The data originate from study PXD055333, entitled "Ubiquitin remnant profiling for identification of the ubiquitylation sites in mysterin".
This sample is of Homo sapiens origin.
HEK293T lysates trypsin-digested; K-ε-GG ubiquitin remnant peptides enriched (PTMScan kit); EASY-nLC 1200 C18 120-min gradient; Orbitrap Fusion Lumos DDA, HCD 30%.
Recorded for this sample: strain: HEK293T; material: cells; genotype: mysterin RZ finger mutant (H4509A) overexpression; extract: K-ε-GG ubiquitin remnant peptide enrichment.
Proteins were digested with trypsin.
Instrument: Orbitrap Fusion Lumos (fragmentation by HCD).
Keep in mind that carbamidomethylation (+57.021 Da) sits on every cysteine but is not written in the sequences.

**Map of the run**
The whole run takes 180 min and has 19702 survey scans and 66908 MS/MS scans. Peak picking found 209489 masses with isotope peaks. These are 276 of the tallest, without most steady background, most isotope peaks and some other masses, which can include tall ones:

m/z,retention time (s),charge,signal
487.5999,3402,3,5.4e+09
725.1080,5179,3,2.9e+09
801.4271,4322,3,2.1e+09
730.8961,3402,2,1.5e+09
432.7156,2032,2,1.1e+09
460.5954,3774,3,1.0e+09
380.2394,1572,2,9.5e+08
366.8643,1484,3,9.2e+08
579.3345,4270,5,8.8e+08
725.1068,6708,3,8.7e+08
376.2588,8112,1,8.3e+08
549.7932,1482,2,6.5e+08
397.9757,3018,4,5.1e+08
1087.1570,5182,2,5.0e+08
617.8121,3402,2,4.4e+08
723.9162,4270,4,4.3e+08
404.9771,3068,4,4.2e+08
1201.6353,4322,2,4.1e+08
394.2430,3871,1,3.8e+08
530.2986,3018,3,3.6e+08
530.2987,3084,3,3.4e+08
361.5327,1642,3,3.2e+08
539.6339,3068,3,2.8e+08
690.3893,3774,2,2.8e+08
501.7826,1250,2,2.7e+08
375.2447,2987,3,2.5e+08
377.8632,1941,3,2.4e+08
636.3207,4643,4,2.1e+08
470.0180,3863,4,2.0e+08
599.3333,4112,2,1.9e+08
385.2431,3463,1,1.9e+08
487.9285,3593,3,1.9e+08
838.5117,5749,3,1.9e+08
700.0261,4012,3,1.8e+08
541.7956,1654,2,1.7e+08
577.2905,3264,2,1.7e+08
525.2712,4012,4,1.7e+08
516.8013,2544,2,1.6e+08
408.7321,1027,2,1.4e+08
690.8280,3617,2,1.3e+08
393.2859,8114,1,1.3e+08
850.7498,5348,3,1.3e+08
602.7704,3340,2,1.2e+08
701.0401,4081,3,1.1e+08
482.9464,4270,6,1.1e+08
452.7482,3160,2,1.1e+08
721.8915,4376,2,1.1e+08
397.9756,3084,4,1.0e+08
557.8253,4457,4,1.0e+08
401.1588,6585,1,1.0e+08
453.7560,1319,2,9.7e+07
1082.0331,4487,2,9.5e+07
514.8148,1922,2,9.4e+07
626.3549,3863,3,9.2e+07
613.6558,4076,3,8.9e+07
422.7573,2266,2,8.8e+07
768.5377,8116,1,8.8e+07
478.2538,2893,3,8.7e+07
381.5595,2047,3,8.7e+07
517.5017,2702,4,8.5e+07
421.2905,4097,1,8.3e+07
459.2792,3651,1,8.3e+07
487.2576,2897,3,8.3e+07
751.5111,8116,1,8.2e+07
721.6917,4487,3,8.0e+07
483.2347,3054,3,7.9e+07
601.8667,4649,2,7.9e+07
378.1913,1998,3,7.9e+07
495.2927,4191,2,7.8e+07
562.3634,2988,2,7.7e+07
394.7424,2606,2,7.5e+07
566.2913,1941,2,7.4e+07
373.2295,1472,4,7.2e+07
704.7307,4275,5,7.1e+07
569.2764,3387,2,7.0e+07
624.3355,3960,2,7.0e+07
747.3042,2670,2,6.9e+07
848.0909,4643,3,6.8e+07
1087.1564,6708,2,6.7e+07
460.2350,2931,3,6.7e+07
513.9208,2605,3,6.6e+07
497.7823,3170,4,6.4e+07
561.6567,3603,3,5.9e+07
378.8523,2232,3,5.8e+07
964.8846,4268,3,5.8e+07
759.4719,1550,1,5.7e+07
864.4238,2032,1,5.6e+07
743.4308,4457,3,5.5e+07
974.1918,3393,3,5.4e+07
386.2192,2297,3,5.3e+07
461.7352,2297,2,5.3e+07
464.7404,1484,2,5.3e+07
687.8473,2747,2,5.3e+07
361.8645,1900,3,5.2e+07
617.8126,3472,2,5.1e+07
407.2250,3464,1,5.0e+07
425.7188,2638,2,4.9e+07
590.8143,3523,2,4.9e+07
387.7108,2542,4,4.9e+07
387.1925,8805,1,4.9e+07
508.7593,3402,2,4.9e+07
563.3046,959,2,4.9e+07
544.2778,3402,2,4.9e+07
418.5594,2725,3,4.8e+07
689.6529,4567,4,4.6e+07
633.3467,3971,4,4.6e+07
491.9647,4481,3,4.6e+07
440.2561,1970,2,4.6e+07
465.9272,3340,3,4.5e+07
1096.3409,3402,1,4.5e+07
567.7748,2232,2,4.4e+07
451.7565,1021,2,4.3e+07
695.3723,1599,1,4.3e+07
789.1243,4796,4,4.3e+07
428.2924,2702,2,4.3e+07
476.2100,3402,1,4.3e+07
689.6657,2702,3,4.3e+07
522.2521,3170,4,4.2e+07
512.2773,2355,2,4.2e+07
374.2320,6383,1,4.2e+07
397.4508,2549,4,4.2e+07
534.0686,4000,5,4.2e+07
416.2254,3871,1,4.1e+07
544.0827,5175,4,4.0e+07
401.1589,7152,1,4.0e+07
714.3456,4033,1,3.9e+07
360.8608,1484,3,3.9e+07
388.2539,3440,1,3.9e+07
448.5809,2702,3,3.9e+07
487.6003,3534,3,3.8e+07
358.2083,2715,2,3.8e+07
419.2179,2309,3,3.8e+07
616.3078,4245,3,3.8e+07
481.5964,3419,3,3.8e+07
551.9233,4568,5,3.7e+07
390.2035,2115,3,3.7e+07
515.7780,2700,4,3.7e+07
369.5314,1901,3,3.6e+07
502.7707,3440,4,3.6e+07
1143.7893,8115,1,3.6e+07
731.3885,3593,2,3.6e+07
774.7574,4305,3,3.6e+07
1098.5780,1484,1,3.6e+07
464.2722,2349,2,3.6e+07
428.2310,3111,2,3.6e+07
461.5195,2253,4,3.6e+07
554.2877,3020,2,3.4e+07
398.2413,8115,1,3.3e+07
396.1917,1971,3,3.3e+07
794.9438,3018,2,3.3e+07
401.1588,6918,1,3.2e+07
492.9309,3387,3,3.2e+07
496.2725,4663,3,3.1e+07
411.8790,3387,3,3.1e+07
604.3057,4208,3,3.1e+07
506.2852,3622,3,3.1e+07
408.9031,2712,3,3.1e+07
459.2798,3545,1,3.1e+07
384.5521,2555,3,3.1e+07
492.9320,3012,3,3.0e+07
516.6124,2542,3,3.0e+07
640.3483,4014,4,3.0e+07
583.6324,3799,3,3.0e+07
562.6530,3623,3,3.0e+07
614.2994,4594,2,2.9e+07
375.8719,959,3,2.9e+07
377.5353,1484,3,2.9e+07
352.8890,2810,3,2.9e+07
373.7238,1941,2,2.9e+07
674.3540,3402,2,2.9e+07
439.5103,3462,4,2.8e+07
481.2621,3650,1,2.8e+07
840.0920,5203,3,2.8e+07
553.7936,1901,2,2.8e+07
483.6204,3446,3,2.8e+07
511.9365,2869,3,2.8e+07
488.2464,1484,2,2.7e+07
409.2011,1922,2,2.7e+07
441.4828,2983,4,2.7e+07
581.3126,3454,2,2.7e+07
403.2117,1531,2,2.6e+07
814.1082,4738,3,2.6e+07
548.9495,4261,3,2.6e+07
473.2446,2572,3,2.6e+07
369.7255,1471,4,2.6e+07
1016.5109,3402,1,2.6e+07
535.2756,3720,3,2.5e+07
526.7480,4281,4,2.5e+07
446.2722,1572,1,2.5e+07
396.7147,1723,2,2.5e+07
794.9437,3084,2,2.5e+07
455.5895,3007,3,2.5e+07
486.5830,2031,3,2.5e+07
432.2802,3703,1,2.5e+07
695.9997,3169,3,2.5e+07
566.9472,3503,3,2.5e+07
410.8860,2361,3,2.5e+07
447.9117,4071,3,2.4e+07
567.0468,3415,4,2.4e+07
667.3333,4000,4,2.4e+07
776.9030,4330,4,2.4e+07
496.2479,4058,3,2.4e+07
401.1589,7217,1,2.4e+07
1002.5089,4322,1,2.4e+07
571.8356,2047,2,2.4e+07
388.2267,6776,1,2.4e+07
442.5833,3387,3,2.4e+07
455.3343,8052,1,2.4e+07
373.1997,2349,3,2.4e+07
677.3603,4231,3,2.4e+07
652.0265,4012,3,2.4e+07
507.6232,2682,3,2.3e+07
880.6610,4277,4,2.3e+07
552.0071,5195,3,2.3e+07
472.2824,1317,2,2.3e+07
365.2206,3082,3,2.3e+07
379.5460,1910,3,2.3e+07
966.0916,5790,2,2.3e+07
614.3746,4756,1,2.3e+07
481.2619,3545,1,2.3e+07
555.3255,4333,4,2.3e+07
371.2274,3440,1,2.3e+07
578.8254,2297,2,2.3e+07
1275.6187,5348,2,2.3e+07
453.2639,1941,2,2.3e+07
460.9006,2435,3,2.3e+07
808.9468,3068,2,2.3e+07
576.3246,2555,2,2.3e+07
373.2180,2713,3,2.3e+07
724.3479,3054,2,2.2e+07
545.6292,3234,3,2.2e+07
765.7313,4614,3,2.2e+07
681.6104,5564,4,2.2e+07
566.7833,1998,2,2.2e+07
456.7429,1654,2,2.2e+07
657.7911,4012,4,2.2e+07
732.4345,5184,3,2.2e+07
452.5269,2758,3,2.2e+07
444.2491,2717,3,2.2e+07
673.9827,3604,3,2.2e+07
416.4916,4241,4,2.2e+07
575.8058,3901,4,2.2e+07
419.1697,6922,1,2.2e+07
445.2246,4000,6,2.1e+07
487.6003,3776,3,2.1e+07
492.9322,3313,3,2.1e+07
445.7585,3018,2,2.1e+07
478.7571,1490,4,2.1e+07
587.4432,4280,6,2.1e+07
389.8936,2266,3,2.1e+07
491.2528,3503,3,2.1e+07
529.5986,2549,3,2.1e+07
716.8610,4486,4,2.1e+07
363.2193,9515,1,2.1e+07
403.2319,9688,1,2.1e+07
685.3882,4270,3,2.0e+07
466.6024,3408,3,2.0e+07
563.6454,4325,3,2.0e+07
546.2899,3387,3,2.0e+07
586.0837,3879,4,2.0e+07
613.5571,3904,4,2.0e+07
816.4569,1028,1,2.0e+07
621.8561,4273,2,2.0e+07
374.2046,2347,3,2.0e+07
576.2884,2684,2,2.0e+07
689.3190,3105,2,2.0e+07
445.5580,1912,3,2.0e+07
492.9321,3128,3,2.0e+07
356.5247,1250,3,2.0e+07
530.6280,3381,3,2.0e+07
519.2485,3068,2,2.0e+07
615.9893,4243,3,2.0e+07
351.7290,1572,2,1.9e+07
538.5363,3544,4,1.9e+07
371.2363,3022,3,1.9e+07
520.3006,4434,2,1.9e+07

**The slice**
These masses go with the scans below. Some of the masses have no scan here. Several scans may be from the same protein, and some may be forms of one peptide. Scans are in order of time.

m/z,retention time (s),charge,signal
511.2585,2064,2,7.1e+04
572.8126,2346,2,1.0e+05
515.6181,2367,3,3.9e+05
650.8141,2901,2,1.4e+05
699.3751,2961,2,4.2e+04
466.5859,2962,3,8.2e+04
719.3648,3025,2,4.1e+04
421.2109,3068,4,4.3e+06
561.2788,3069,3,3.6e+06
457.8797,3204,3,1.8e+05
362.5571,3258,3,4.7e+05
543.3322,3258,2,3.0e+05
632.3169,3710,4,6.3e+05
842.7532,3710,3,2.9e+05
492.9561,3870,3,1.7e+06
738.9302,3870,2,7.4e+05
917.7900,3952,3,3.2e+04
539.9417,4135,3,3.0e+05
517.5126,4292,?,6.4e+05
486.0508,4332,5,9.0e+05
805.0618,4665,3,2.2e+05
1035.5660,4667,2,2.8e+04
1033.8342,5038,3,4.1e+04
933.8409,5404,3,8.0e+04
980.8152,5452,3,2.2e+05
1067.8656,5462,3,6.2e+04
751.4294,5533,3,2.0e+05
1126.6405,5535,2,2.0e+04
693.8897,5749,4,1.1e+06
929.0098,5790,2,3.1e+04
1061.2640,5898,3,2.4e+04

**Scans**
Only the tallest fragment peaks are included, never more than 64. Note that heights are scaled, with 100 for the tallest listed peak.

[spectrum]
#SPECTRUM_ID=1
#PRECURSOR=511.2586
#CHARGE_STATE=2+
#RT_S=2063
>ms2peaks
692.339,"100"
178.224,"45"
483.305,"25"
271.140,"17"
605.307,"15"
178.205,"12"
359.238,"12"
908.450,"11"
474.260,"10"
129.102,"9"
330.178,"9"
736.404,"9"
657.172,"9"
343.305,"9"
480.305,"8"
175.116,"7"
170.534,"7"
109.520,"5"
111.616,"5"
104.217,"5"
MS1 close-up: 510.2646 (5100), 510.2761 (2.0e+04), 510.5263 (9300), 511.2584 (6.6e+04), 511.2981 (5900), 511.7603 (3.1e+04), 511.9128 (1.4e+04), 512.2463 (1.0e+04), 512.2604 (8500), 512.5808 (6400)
Matched peaks: 175.12 y1, 359.24 y3, 474.26 y4, 605.31 y5, 692.34 y6, 330.18 b2
Possible sequences:
- SK(gg)SMDAIR (secure, 99%)
Source protein: ATP-dependent RNA helicase DDX50 (DDX50, Q9BQ39)

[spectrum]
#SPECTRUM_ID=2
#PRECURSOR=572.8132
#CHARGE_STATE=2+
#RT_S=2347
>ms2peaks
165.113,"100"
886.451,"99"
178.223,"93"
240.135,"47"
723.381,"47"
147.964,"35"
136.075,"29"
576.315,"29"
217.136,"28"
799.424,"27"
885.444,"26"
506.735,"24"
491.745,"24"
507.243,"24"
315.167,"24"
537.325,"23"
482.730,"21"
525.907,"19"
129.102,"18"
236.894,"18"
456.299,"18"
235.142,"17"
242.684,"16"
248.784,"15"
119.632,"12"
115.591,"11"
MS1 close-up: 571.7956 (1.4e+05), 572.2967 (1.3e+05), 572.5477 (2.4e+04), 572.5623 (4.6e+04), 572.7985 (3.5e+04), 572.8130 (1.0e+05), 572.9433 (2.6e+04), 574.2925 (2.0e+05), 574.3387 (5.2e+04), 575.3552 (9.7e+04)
Matched peaks: none
Possible sequences: unidentified

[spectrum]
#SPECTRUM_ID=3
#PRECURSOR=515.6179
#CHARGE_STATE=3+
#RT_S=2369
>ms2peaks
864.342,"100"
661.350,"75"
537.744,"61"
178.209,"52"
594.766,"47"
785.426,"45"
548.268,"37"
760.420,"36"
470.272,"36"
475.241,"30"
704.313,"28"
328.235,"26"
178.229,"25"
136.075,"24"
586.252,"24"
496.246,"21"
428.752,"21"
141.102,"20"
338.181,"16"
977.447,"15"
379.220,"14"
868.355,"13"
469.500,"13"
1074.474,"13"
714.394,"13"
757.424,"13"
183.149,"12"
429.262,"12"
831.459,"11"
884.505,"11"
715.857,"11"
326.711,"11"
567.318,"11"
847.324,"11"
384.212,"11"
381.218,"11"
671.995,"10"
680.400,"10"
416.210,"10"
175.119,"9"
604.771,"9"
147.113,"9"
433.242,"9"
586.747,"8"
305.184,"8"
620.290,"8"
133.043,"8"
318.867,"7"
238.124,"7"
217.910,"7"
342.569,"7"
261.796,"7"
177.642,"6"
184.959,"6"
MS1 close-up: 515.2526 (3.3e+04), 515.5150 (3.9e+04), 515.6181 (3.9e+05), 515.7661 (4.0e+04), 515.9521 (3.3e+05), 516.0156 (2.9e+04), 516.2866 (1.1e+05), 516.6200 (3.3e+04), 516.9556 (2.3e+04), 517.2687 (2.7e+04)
Matched peaks: 147.11 y1, 305.18 y3, 433.24 y4, 548.27 y5, 661.35 y6, 760.42 y7, 831.46 y8, 714.39 b5, 785.43 b6, 884.51 b7, 416.21 y4-NH3, 384.21 b6-H2O++
Possible sequences:
- RLK(gg)DSAVLDQSAK (secure, 99%)
Source protein: Rab11 family-interacting protein 5 (RAB11FIP5, Q9BXF6)

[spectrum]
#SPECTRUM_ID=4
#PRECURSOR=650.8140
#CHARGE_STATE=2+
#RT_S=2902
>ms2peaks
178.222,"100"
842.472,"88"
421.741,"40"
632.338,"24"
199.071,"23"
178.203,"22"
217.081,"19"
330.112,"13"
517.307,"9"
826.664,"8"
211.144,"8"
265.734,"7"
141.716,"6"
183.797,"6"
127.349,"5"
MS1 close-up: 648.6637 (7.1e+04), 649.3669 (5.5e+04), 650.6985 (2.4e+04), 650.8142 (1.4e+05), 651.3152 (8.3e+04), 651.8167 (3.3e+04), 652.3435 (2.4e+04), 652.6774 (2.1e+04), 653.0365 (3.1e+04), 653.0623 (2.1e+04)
Matched peaks: 517.31 y3, 632.34 y4, 842.47 y6, 421.74 y6++, 330.11 b3, 199.07 SE-H2O internal, 211.14 PL internal, 217.08 SE internal
Possible sequences:
- (pyro)-QMSEPLDQK(gg)K (favoured, 80%)
- (pyro)-QMSEPLDQKK(gg) (outside chance, 10%)
Source protein: Peroxisomal ATPase PEX1 (PEX1, O43933)

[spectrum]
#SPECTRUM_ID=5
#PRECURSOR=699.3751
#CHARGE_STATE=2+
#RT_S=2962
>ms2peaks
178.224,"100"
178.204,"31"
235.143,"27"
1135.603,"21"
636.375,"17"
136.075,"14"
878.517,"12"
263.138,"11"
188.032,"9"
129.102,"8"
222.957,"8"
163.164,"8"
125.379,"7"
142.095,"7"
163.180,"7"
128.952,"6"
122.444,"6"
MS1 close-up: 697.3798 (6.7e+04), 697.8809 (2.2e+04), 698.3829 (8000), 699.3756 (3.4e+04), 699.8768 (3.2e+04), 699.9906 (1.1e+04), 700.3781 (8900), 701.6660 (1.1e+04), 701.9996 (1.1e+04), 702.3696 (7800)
Matched peaks: 636.38 y6, 878.52 y7, 1135.60 y9, 263.14 b2, 129.10 y1-H2O, 235.14 a2, 136.08 imm. Y
Possible sequences:
- YVEQK(gg)AGITFK (probable, 90%)
Source protein: ATP-dependent RNA helicase DDX50 (DDX50, Q9BQ39)

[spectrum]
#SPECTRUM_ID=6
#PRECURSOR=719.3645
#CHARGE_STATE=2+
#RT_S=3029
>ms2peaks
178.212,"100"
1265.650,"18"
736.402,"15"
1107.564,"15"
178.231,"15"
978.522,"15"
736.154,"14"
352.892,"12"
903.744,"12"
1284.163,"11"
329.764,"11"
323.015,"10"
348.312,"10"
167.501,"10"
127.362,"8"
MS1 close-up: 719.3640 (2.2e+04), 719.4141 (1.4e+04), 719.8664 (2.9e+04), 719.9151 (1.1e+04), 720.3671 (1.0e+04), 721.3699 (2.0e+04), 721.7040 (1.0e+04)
Matched peaks: 736.40 y5, 978.52 y7, 1107.56 y8, 1265.65 y10
Possible sequences:
- TASAEEIK(gg)AFEK (favoured, 75%)
- TASAEEIKAFEK(gg) (outside chance, 15%)
Source protein: Phospholipase A-2-activating protein (PLAA, Q9Y263)

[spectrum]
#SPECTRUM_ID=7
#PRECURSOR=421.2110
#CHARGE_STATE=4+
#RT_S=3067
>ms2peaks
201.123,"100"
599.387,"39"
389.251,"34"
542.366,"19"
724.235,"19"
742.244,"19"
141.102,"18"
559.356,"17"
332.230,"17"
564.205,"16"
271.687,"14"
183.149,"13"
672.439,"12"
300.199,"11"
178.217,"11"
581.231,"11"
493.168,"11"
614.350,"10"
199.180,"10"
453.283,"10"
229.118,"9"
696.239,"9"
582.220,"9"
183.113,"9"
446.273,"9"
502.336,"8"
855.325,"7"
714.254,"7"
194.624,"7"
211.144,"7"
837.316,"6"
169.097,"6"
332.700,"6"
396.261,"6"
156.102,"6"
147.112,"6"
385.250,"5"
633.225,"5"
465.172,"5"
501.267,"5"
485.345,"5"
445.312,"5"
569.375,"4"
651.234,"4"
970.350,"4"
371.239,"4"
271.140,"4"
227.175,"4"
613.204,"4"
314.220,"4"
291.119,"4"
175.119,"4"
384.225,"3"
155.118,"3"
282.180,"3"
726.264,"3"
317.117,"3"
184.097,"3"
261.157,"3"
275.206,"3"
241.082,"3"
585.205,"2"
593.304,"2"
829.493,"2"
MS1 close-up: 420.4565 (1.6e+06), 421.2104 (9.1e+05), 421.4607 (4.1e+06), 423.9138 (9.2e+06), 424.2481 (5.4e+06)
Matched peaks: 147.11 y1, 389.25 y2, 502.34 y3, 599.39 y4, 300.20 y4++, 229.12 b2, 970.35 b8, 371.24 y2-H2O, 201.12 a2, 453.28 PIK(gg) internal
Possible sequences:
- DLEEDHACIPIK(gg)K (probable, 95%)
Source protein: Elongation factor 2 (EEF2, P13639)
Another precursor seems to contribute: APIIAVTR (2+, m/z 420.77): 169.10 b2, 175.12 y1, 282.18 b3, 446.27 y4, 559.36 y5, 672.44 y6

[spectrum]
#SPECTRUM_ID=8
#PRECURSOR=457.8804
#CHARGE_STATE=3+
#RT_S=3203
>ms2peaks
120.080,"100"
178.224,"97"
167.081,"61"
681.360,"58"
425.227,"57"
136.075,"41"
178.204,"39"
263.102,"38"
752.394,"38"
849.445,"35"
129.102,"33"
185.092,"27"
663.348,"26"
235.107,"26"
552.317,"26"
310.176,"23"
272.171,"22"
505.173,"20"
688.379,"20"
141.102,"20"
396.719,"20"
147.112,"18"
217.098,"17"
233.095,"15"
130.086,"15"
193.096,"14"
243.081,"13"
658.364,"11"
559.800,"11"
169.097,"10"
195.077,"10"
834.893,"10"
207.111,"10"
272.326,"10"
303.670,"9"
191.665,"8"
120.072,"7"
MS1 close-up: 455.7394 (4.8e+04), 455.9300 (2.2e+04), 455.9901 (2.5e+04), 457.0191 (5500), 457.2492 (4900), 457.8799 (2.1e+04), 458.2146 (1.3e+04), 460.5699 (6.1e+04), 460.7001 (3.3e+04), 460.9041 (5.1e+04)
Matched peaks: 147.11 y1, 310.18 y2, 552.32 y3, 681.36 y4, 752.39 y5, 849.45 y6, 425.23 y6++, 129.10 y1-H2O, 130.09 y1-NH3, 663.35 y4-H2O, 243.08 b2-H2O, 505.17 b4-H2O, 233.10 a2, 141.10 PA-CO internal, 169.10 PA internal, 235.11 FD-CO internal, 263.10 FD internal, 120.08 imm. F, 136.08 imm. Y
Possible sequences:
- EMFDPAEK(gg)YK (secure, 99%)
Source protein: Caspase-6 (CASP6, P55212)

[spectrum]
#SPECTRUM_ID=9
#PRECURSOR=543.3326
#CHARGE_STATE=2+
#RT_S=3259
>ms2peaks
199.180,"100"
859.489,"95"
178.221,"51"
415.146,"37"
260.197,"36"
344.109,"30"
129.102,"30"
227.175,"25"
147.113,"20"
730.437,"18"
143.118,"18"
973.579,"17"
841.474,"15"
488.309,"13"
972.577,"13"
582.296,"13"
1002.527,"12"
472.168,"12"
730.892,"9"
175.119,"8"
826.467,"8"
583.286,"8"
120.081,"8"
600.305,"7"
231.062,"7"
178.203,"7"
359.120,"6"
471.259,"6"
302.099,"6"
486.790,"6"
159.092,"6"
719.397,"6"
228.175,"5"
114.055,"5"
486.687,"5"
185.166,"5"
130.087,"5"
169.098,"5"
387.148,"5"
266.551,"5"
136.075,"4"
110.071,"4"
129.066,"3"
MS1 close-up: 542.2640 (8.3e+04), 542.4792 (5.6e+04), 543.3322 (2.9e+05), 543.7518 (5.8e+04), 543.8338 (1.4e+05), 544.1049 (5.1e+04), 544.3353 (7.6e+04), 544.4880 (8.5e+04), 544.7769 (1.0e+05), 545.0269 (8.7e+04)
Matched peaks: 147.11 y1, 260.20 y2, 488.31 y4, 859.49 y6, 972.58 y7, 486.79 y7++, 227.18 b2, 826.47 b6, 129.10 y1-H2O, 130.09 y1-NH3, 841.47 y6-H2O, 199.18 a2, 471.26 K(gg)LD internal
Possible sequences:
- LIEK(gg)LDIK (secure, 99%)
Source protein: Elongation factor 2 (EEF2, P13639)

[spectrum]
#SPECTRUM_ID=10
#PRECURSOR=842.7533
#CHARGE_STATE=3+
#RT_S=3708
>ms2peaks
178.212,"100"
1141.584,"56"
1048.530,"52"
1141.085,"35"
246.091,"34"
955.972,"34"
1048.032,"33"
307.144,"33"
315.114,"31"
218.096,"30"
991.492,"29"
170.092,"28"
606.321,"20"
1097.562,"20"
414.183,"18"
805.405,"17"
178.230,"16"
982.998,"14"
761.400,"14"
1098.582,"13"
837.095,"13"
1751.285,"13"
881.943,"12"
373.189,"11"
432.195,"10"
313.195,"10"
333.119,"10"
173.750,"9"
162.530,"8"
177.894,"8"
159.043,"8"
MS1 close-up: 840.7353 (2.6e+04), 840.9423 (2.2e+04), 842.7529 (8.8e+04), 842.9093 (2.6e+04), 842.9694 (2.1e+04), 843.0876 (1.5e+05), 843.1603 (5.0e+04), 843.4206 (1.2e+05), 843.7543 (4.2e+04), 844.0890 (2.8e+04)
Matched peaks: 307.14 y2, 606.32 y5, 955.97 y16++, 991.49 y17++, 1048.03 y18++, 1097.56 y19++, 1141.09 y20++, 246.09 b2, 333.12 b3, 432.20 b4, 315.11 b3-H2O, 414.18 b4-H2O, 218.10 a2, 373.19 LVC internal, 1048.53 y18++ iso1, 1141.58 y20++ iso1
Possible sequences:
- NMSVIAHVDHGK(gg)STLTDSLVCK (probable, 90%)
Source protein: Elongation factor 2 (EEF2, P13639)

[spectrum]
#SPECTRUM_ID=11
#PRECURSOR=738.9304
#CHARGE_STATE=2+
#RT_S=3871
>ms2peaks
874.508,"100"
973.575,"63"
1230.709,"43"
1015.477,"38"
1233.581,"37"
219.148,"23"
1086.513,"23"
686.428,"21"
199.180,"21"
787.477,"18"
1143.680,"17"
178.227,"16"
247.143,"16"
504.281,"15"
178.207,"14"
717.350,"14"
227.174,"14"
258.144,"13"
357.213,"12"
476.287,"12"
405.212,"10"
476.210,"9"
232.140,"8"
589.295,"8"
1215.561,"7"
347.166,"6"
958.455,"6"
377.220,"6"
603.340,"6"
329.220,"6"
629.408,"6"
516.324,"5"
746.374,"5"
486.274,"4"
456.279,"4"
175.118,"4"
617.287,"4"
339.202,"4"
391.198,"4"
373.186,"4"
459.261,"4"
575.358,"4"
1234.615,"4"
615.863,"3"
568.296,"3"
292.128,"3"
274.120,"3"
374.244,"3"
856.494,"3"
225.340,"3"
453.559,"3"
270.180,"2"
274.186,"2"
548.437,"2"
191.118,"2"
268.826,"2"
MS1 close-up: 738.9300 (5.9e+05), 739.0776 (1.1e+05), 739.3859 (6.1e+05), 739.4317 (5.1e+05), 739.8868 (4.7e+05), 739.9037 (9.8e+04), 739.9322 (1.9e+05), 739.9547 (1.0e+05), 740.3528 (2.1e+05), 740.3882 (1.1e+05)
Matched peaks: 175.12 y1, 274.19 y2, 516.32 y3, 629.41 y4, 686.43 y5, 787.48 y6, 874.51 y7, 973.58 y8, 1143.68 y10, 1230.71 y11, 615.86 y11++, 247.14 b2, 391.20 b4, 504.28 b5, 856.49 y7-H2O, 373.19 b4-H2O, 486.27 b5-H2O, 219.15 a2, 476.29 a5, 258.14 SGL internal, 270.18 GLV internal, 274.12 FSG-H2O internal, 292.13 FSG internal, 357.21 SGLV internal, 405.21 FSGL internal
Possible sequences:
- VFSGLVSTGLK(gg)VR (secure, 99%)
Source protein: Elongation factor 2 (EEF2, P13639)

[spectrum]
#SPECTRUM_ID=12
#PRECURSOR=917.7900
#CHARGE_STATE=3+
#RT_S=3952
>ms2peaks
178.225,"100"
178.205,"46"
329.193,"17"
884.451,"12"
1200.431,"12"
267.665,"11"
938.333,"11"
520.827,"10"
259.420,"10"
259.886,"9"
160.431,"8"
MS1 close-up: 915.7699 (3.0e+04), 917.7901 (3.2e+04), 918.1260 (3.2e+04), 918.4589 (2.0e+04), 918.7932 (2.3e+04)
Matched peaks: 329.19 y3, 884.45 y8
Possible sequences:
- ELSHATIDSK(gg)TGDLGDINAEQLPGR (uncertain, 60%)
- none of these (uncertain, 40%)
Source protein: Phospholipase A-2-activating protein (PLAA, Q9Y263), if the peptide is right

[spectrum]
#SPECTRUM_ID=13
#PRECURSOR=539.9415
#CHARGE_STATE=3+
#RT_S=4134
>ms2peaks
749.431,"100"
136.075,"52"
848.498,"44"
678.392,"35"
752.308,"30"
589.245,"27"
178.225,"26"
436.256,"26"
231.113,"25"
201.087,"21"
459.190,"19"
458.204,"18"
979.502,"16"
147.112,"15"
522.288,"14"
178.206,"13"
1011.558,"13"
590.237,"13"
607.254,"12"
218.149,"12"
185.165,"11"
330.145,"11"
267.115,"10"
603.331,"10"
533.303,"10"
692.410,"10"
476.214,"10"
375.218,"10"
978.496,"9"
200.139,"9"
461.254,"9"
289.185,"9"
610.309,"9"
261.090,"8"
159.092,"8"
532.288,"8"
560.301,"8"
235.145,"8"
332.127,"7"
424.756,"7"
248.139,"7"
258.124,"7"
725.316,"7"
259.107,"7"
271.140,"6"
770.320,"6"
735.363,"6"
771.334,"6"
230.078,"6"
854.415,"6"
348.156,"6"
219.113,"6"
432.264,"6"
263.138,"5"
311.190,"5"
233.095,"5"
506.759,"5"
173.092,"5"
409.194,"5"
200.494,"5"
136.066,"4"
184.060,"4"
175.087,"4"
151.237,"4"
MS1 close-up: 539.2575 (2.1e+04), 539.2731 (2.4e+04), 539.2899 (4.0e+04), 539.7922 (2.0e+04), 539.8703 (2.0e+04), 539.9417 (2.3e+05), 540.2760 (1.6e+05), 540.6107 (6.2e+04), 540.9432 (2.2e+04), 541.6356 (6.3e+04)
Matched peaks: 147.11 y1, 218.15 y2, 289.19 y3, 436.26 y4, 678.39 y5, 749.43 y6, 375.22 y6++, 848.50 y7, 424.76 y7++, 1011.56 y8, 476.21 b4, 607.25 b5, 770.32 b6, 200.14 y2-H2O, 258.12 b2-H2O, 259.11 b2-NH3, 330.15 b3-NH3, 458.20 b4-H2O, 459.19 b4-NH3, 589.25 b5-H2O, 752.31 b6-H2O, 248.14 a2, 173.09 AE-CO internal, 201.09 AE internal, 219.11 FA internal, 233.10 EM-CO internal, 235.15 YV-CO internal, 261.09 EM internal, 263.14 YV internal, 332.13 AEM internal, 348.16 FAE internal, 532.29 AK(gg)FA internal, 136.08 imm. Y
Possible sequences:
- QFAEMYVAK(gg)FAAK (secure, 99%)
Source protein: Elongation factor 2 (EEF2, P13639)

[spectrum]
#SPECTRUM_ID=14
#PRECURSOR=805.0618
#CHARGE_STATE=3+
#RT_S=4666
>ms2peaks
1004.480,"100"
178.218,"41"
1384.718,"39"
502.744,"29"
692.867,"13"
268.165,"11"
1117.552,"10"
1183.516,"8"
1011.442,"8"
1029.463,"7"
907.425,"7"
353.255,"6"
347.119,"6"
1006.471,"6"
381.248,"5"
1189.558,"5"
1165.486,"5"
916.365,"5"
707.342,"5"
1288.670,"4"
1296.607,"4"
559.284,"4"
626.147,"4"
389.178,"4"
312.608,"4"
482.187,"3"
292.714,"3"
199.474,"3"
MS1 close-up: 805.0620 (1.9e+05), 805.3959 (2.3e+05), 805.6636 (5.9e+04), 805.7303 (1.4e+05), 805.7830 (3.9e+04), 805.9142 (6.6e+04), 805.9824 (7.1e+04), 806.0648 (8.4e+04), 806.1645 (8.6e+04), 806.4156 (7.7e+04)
Matched peaks: 707.34 y5, 907.43 y7, 1004.48 y8, 502.74 y8++, 1117.55 y9, 559.28 y9++, 1384.72 y12, 692.87 y12++, 347.12 b4, 916.37 b9, 1029.46 b10, 1183.52 b12, 1296.61 b13, 1011.44 b10-H2O, 268.17 LPG internal, 381.25 LPGL internal
Possible sequences:
- SSGDYSATFLPGLIPAEK(gg)CTGK (probable, 90%)
Source protein: Deubiquitinating protein VCPIP1 (VCPIP1, Q96JH7)

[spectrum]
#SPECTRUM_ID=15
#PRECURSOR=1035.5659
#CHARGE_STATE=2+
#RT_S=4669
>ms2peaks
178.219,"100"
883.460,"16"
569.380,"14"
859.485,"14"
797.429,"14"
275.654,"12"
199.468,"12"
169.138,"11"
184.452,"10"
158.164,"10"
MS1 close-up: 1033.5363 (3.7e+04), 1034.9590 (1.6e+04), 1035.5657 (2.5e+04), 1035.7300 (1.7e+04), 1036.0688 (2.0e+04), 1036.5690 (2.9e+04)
Matched peaks: 569.38 y5, 797.43 b7
Possible sequences:
- ALEEQLLK(gg)YSPDPVVVR (uncertain, 60%)
- none of these (uncertain, 40%)
Source protein: Cysteine-rich hydrophobic domain-containing protein 2 (CHIC2, Q9UKJ5), if the peptide is right

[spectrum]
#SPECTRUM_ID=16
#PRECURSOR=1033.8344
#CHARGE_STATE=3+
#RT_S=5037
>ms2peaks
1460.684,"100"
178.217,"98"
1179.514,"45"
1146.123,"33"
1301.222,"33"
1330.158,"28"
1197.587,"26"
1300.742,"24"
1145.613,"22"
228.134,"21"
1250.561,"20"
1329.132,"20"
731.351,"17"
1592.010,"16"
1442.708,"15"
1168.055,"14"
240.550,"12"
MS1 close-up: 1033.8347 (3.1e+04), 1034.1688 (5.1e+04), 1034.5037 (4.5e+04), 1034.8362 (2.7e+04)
Matched peaks: 1179.51 y11, 1250.56 y12, 1460.68 y14, 1329.13 y23++, 228.13 b2
Possible sequences:
- LNNTPDSDWLQLK(gg)PLAGTDDSVVSEDR (uncertain, 60%)
- none of these (uncertain, 40%)
Source protein: Zinc transporter ZIP10 (SLC39A10, Q9ULF5), if the peptide is right

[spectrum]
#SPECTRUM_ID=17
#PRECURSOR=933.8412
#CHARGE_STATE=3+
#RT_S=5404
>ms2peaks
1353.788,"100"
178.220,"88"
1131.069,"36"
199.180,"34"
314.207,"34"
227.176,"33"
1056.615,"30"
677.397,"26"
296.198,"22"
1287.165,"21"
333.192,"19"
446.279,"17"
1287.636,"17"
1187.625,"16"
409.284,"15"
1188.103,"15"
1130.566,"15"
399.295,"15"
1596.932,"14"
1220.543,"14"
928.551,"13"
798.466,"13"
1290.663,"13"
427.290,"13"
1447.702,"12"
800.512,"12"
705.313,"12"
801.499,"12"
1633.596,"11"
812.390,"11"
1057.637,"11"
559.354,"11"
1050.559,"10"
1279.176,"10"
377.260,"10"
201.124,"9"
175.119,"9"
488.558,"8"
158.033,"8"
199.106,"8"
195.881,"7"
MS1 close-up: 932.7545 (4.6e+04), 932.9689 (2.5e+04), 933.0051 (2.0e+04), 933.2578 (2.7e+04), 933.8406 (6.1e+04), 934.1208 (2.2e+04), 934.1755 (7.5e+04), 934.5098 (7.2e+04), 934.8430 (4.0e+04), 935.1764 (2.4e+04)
Matched peaks: 333.19 y2, 446.28 y3, 559.35 y4, 800.51 y6, 928.55 y7, 1056.62 y8, 1353.79 y11, 677.40 y11++, 798.47 y12++, 1050.56 y17++, 1130.57 y18++, 1287.17 y21++, 227.18 b2, 314.21 b3, 427.29 b4, 296.20 b3-H2O, 409.28 b4-H2O, 199.18 a2, 399.30 a4, 199.11 PT internal, 201.12 LS internal, 1131.07 y18++ iso1
Possible sequences:
- ILSLICNSSSEK(gg)PTVQQLQILWK (secure, 99%)
Source protein: Phospholipase A-2-activating protein (PLAA, Q9Y263)

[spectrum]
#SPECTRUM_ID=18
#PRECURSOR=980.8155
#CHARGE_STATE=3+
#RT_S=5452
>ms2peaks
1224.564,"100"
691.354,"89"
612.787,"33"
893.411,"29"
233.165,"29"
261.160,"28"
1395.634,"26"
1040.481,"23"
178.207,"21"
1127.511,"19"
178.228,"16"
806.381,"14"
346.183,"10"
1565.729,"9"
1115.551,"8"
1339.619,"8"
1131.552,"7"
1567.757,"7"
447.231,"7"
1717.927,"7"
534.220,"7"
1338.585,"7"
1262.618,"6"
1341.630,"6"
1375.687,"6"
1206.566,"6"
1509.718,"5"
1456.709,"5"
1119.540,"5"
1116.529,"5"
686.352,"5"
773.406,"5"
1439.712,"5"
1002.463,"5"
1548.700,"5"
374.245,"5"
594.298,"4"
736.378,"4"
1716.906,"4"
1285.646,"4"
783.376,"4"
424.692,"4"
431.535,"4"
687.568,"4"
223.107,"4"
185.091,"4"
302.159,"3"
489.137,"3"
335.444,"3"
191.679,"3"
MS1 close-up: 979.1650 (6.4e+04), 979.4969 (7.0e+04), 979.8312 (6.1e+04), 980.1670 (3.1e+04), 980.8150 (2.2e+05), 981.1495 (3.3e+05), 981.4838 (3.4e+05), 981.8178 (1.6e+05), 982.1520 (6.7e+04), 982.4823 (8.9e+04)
Matched peaks: 346.18 y4, 447.23 y5, 594.30 y6, 691.35 y7, 806.38 y8, 893.41 y9, 1040.48 y10, 1127.51 y11, 1224.56 y12, 612.79 y12++, 1395.63 y14, 1565.73 y16, 783.38 y16++, 261.16 b2, 374.25 b3, 1262.62 b10, 1375.69 b11, 773.41 b13++, 1206.57 y12-H2O, 1548.70 y16-NH3, 686.35 b6-H2O, 1116.53 b20-H2O++, 233.17 a2, 185.09 PS internal, 534.22 PSFSD internal
Possible sequences:
- FIIDNTK(gg)GQMLGLGNPSFSDPFTGGGR (secure, 99%)
Source protein: Phospholipase A-2-activating protein (PLAA, Q9Y263)

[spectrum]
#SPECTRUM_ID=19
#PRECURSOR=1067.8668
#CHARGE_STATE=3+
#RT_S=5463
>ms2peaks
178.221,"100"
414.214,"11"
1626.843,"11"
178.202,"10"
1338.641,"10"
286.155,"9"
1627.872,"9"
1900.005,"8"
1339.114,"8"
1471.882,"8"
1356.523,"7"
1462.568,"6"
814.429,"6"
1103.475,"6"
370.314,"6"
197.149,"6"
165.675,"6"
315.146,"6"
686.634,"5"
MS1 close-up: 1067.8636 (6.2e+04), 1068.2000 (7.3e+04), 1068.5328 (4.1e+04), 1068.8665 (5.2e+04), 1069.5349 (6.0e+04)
Matched peaks: 1626.84 y13, 1900.01 y15, 286.16 b2, 414.21 b3
Possible sequences:
- VWQISDQTCAISWPLLQK(gg)CNDVINAK (uncertain, 55%)
- none of these (uncertain, 45%)
Source protein: WD repeat and HMG-box DNA-binding protein 1 (WDHD1, O75717), if the peptide is right

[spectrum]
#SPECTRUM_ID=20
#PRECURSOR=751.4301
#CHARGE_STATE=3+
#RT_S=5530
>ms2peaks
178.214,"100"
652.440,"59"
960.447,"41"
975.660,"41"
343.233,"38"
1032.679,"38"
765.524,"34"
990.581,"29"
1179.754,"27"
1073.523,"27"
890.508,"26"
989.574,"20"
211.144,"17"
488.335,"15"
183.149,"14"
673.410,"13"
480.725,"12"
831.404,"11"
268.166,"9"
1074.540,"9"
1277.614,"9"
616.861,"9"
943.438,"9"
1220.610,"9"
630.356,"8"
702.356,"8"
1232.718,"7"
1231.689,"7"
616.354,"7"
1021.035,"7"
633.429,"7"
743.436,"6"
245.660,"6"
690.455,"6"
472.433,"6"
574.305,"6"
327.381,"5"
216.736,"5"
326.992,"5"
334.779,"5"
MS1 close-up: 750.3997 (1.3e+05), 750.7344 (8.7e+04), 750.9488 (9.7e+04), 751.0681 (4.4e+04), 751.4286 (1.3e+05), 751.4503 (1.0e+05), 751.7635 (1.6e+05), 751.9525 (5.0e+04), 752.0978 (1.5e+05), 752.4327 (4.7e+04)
Matched peaks: 343.23 y3, 652.44 y6, 765.52 y7, 975.66 y9, 488.34 y9++, 1032.68 y10, 1179.75 y11, 574.31 b4, 702.36 b5, 831.40 b6, 960.45 b7, 480.73 b7++, 1073.52 b8, 1220.61 b9, 1277.61 b10, 183.15 PI-CO internal, 211.14 PI internal, 268.17 GPI internal
Possible sequences:
- TK(gg)VMQEEIFGPILPIVPVK (secure, 99%)
Source protein: Aldehyde dehydrogenase family 3 member A2 (ALDH3A2, P51648)

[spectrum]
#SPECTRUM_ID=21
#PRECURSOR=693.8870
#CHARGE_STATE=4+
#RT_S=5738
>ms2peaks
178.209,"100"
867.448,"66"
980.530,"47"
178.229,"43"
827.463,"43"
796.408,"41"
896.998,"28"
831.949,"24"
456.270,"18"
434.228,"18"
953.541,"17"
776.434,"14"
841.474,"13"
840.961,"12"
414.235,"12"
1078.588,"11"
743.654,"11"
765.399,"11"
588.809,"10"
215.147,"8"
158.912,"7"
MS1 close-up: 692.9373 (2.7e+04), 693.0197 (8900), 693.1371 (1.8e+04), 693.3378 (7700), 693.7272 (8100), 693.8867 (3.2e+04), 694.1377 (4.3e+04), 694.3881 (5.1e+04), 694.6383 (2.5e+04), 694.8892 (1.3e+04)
Matched peaks: 827.46 y8, 414.24 y8++, 776.43 y14++, 897.00 y16++, 953.54 y17++, 456.27 b3, 796.41 b7, 867.45 b8, 434.23 b8++, 980.53 b9, 831.95 y15-NH3++
Possible sequences:
- RWLPAGDALLQM(ox)ITIHLPSPVTAQK (probable, 90%)
Source protein: Elongation factor 2 (EEF2, P13639)

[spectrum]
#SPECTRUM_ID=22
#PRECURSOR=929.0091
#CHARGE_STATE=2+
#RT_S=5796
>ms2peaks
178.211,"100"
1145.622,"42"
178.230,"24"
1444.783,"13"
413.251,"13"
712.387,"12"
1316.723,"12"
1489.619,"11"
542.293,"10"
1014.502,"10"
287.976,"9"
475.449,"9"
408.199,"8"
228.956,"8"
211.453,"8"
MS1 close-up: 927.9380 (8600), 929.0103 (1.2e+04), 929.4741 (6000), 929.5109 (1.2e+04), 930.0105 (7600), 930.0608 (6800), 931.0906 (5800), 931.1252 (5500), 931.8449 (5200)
Matched peaks: 1145.62 y10, 413.25 b3, 542.29 b4
Possible sequences:
- GLK(gg)EGIPALDNFLDKL (uncertain, 60%)
- none of these (uncertain, 40%)
Source protein: Elongation factor 2 (EEF2, P13639), if the peptide is right

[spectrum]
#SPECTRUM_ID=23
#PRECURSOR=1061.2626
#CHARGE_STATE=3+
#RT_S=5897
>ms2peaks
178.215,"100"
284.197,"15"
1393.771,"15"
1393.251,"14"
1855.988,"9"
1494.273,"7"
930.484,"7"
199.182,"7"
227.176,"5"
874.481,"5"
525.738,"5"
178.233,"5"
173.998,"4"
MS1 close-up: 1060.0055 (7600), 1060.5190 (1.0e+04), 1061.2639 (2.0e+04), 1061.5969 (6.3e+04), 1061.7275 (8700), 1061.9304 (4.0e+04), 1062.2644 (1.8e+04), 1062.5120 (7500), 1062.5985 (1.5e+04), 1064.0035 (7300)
Matched peaks: 874.48 y8, 1855.99 y17, 1393.25 y25++, 227.18 b2, 284.20 b3, 199.18 a2
Possible sequences:
- ILGIPVIVTEQYPK(gg)GLGSTVQEIDLTGVK (uncertain, 55%)
- none of these (uncertain, 45%)
Source protein: Isochorismatase domain-containing protein 1 (ISOC1, Q96CN7), if the peptide is right

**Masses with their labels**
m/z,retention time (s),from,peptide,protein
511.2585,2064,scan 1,SK(gg)SMDAIR,DDX50
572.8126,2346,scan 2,unassigned,-
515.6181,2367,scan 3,RLK(gg)DSAVLDQSAK,RAB11FIP5
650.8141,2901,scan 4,(pyro)-QMSEPLDQK(gg)K (site uncertain),PEX1
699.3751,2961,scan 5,YVEQK(gg)AGITFK,DDX50
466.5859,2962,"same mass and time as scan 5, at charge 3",YVEQK(gg)AGITFK,DDX50
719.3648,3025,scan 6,TASAEEIK(gg)AFEK (site uncertain),PLAA
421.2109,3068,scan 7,DLEEDHACIPIK(gg)K,EEF2
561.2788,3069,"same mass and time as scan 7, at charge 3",DLEEDHACIPIK(gg)K,EEF2
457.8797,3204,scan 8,EMFDPAEK(gg)YK,CASP6
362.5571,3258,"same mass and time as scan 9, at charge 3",LIEK(gg)LDIK,EEF2
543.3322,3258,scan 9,LIEK(gg)LDIK,EEF2
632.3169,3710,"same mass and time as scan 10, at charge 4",NMSVIAHVDHGK(gg)STLTDSLVCK,EEF2
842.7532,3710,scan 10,NMSVIAHVDHGK(gg)STLTDSLVCK,EEF2
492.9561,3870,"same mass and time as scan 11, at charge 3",VFSGLVSTGLK(gg)VR,EEF2
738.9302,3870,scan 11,VFSGLVSTGLK(gg)VR,EEF2
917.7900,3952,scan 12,ELSHATIDSK(gg)TGDLGDINAEQLPGR (uncertain),"PLAA, if the peptide is right"
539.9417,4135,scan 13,QFAEMYVAK(gg)FAAK,EEF2
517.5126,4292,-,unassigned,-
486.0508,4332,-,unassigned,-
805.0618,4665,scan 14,SSGDYSATFLPGLIPAEK(gg)CTGK,VCPIP1
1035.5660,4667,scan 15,ALEEQLLK(gg)YSPDPVVVR (uncertain),"CHIC2, if the peptide is right"
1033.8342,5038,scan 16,LNNTPDSDWLQLK(gg)PLAGTDDSVVSEDR (uncertain),"SLC39A10, if the peptide is right"
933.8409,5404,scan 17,ILSLICNSSSEK(gg)PTVQQLQILWK,PLAA
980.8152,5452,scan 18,FIIDNTK(gg)GQMLGLGNPSFSDPFTGGGR,PLAA
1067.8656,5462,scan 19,VWQISDQTCAISWPLLQK(gg)CNDVINAK (uncertain),"WDHD1, if the peptide is right"
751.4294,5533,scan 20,TK(gg)VMQEEIFGPILPIVPVK,ALDH3A2
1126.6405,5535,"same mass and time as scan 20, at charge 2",TK(gg)VMQEEIFGPILPIVPVK,ALDH3A2
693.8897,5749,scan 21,RWLPAGDALLQM(ox)ITIHLPSPVTAQK,EEF2
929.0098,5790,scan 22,GLK(gg)EGIPALDNFLDKL (uncertain),"EEF2, if the peptide is right"
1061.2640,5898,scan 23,ILGIPVIVTEQYPK(gg)GLGSTVQEIDLTGVK (uncertain),"ISOC1, if the peptide is right"

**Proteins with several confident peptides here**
- Scans 1 and 5: 2 peptides of ATP-dependent RNA helicase DDX50 (DDX50, Q9BQ39). These scans cover residues 502-512 and 525-532 of its 737 residues.
- Scans 6, 17 and 18: 3 peptides of Phospholipase A-2-activating protein (PLAA, Q9Y263). These scans cover residues 304-315, 450-476 and 579-601 of its 795 residues. Scan 12 may belong here too.
- Scans 7, 9, 10, 11, 13 and 21: 6 peptides of Elongation factor 2 (EEF2, P13639). These scans cover residues 21-42, 227-239, 315-322, 342-366, 416-428 and 560-572 of its 858 residues. Scan 22 may belong here too.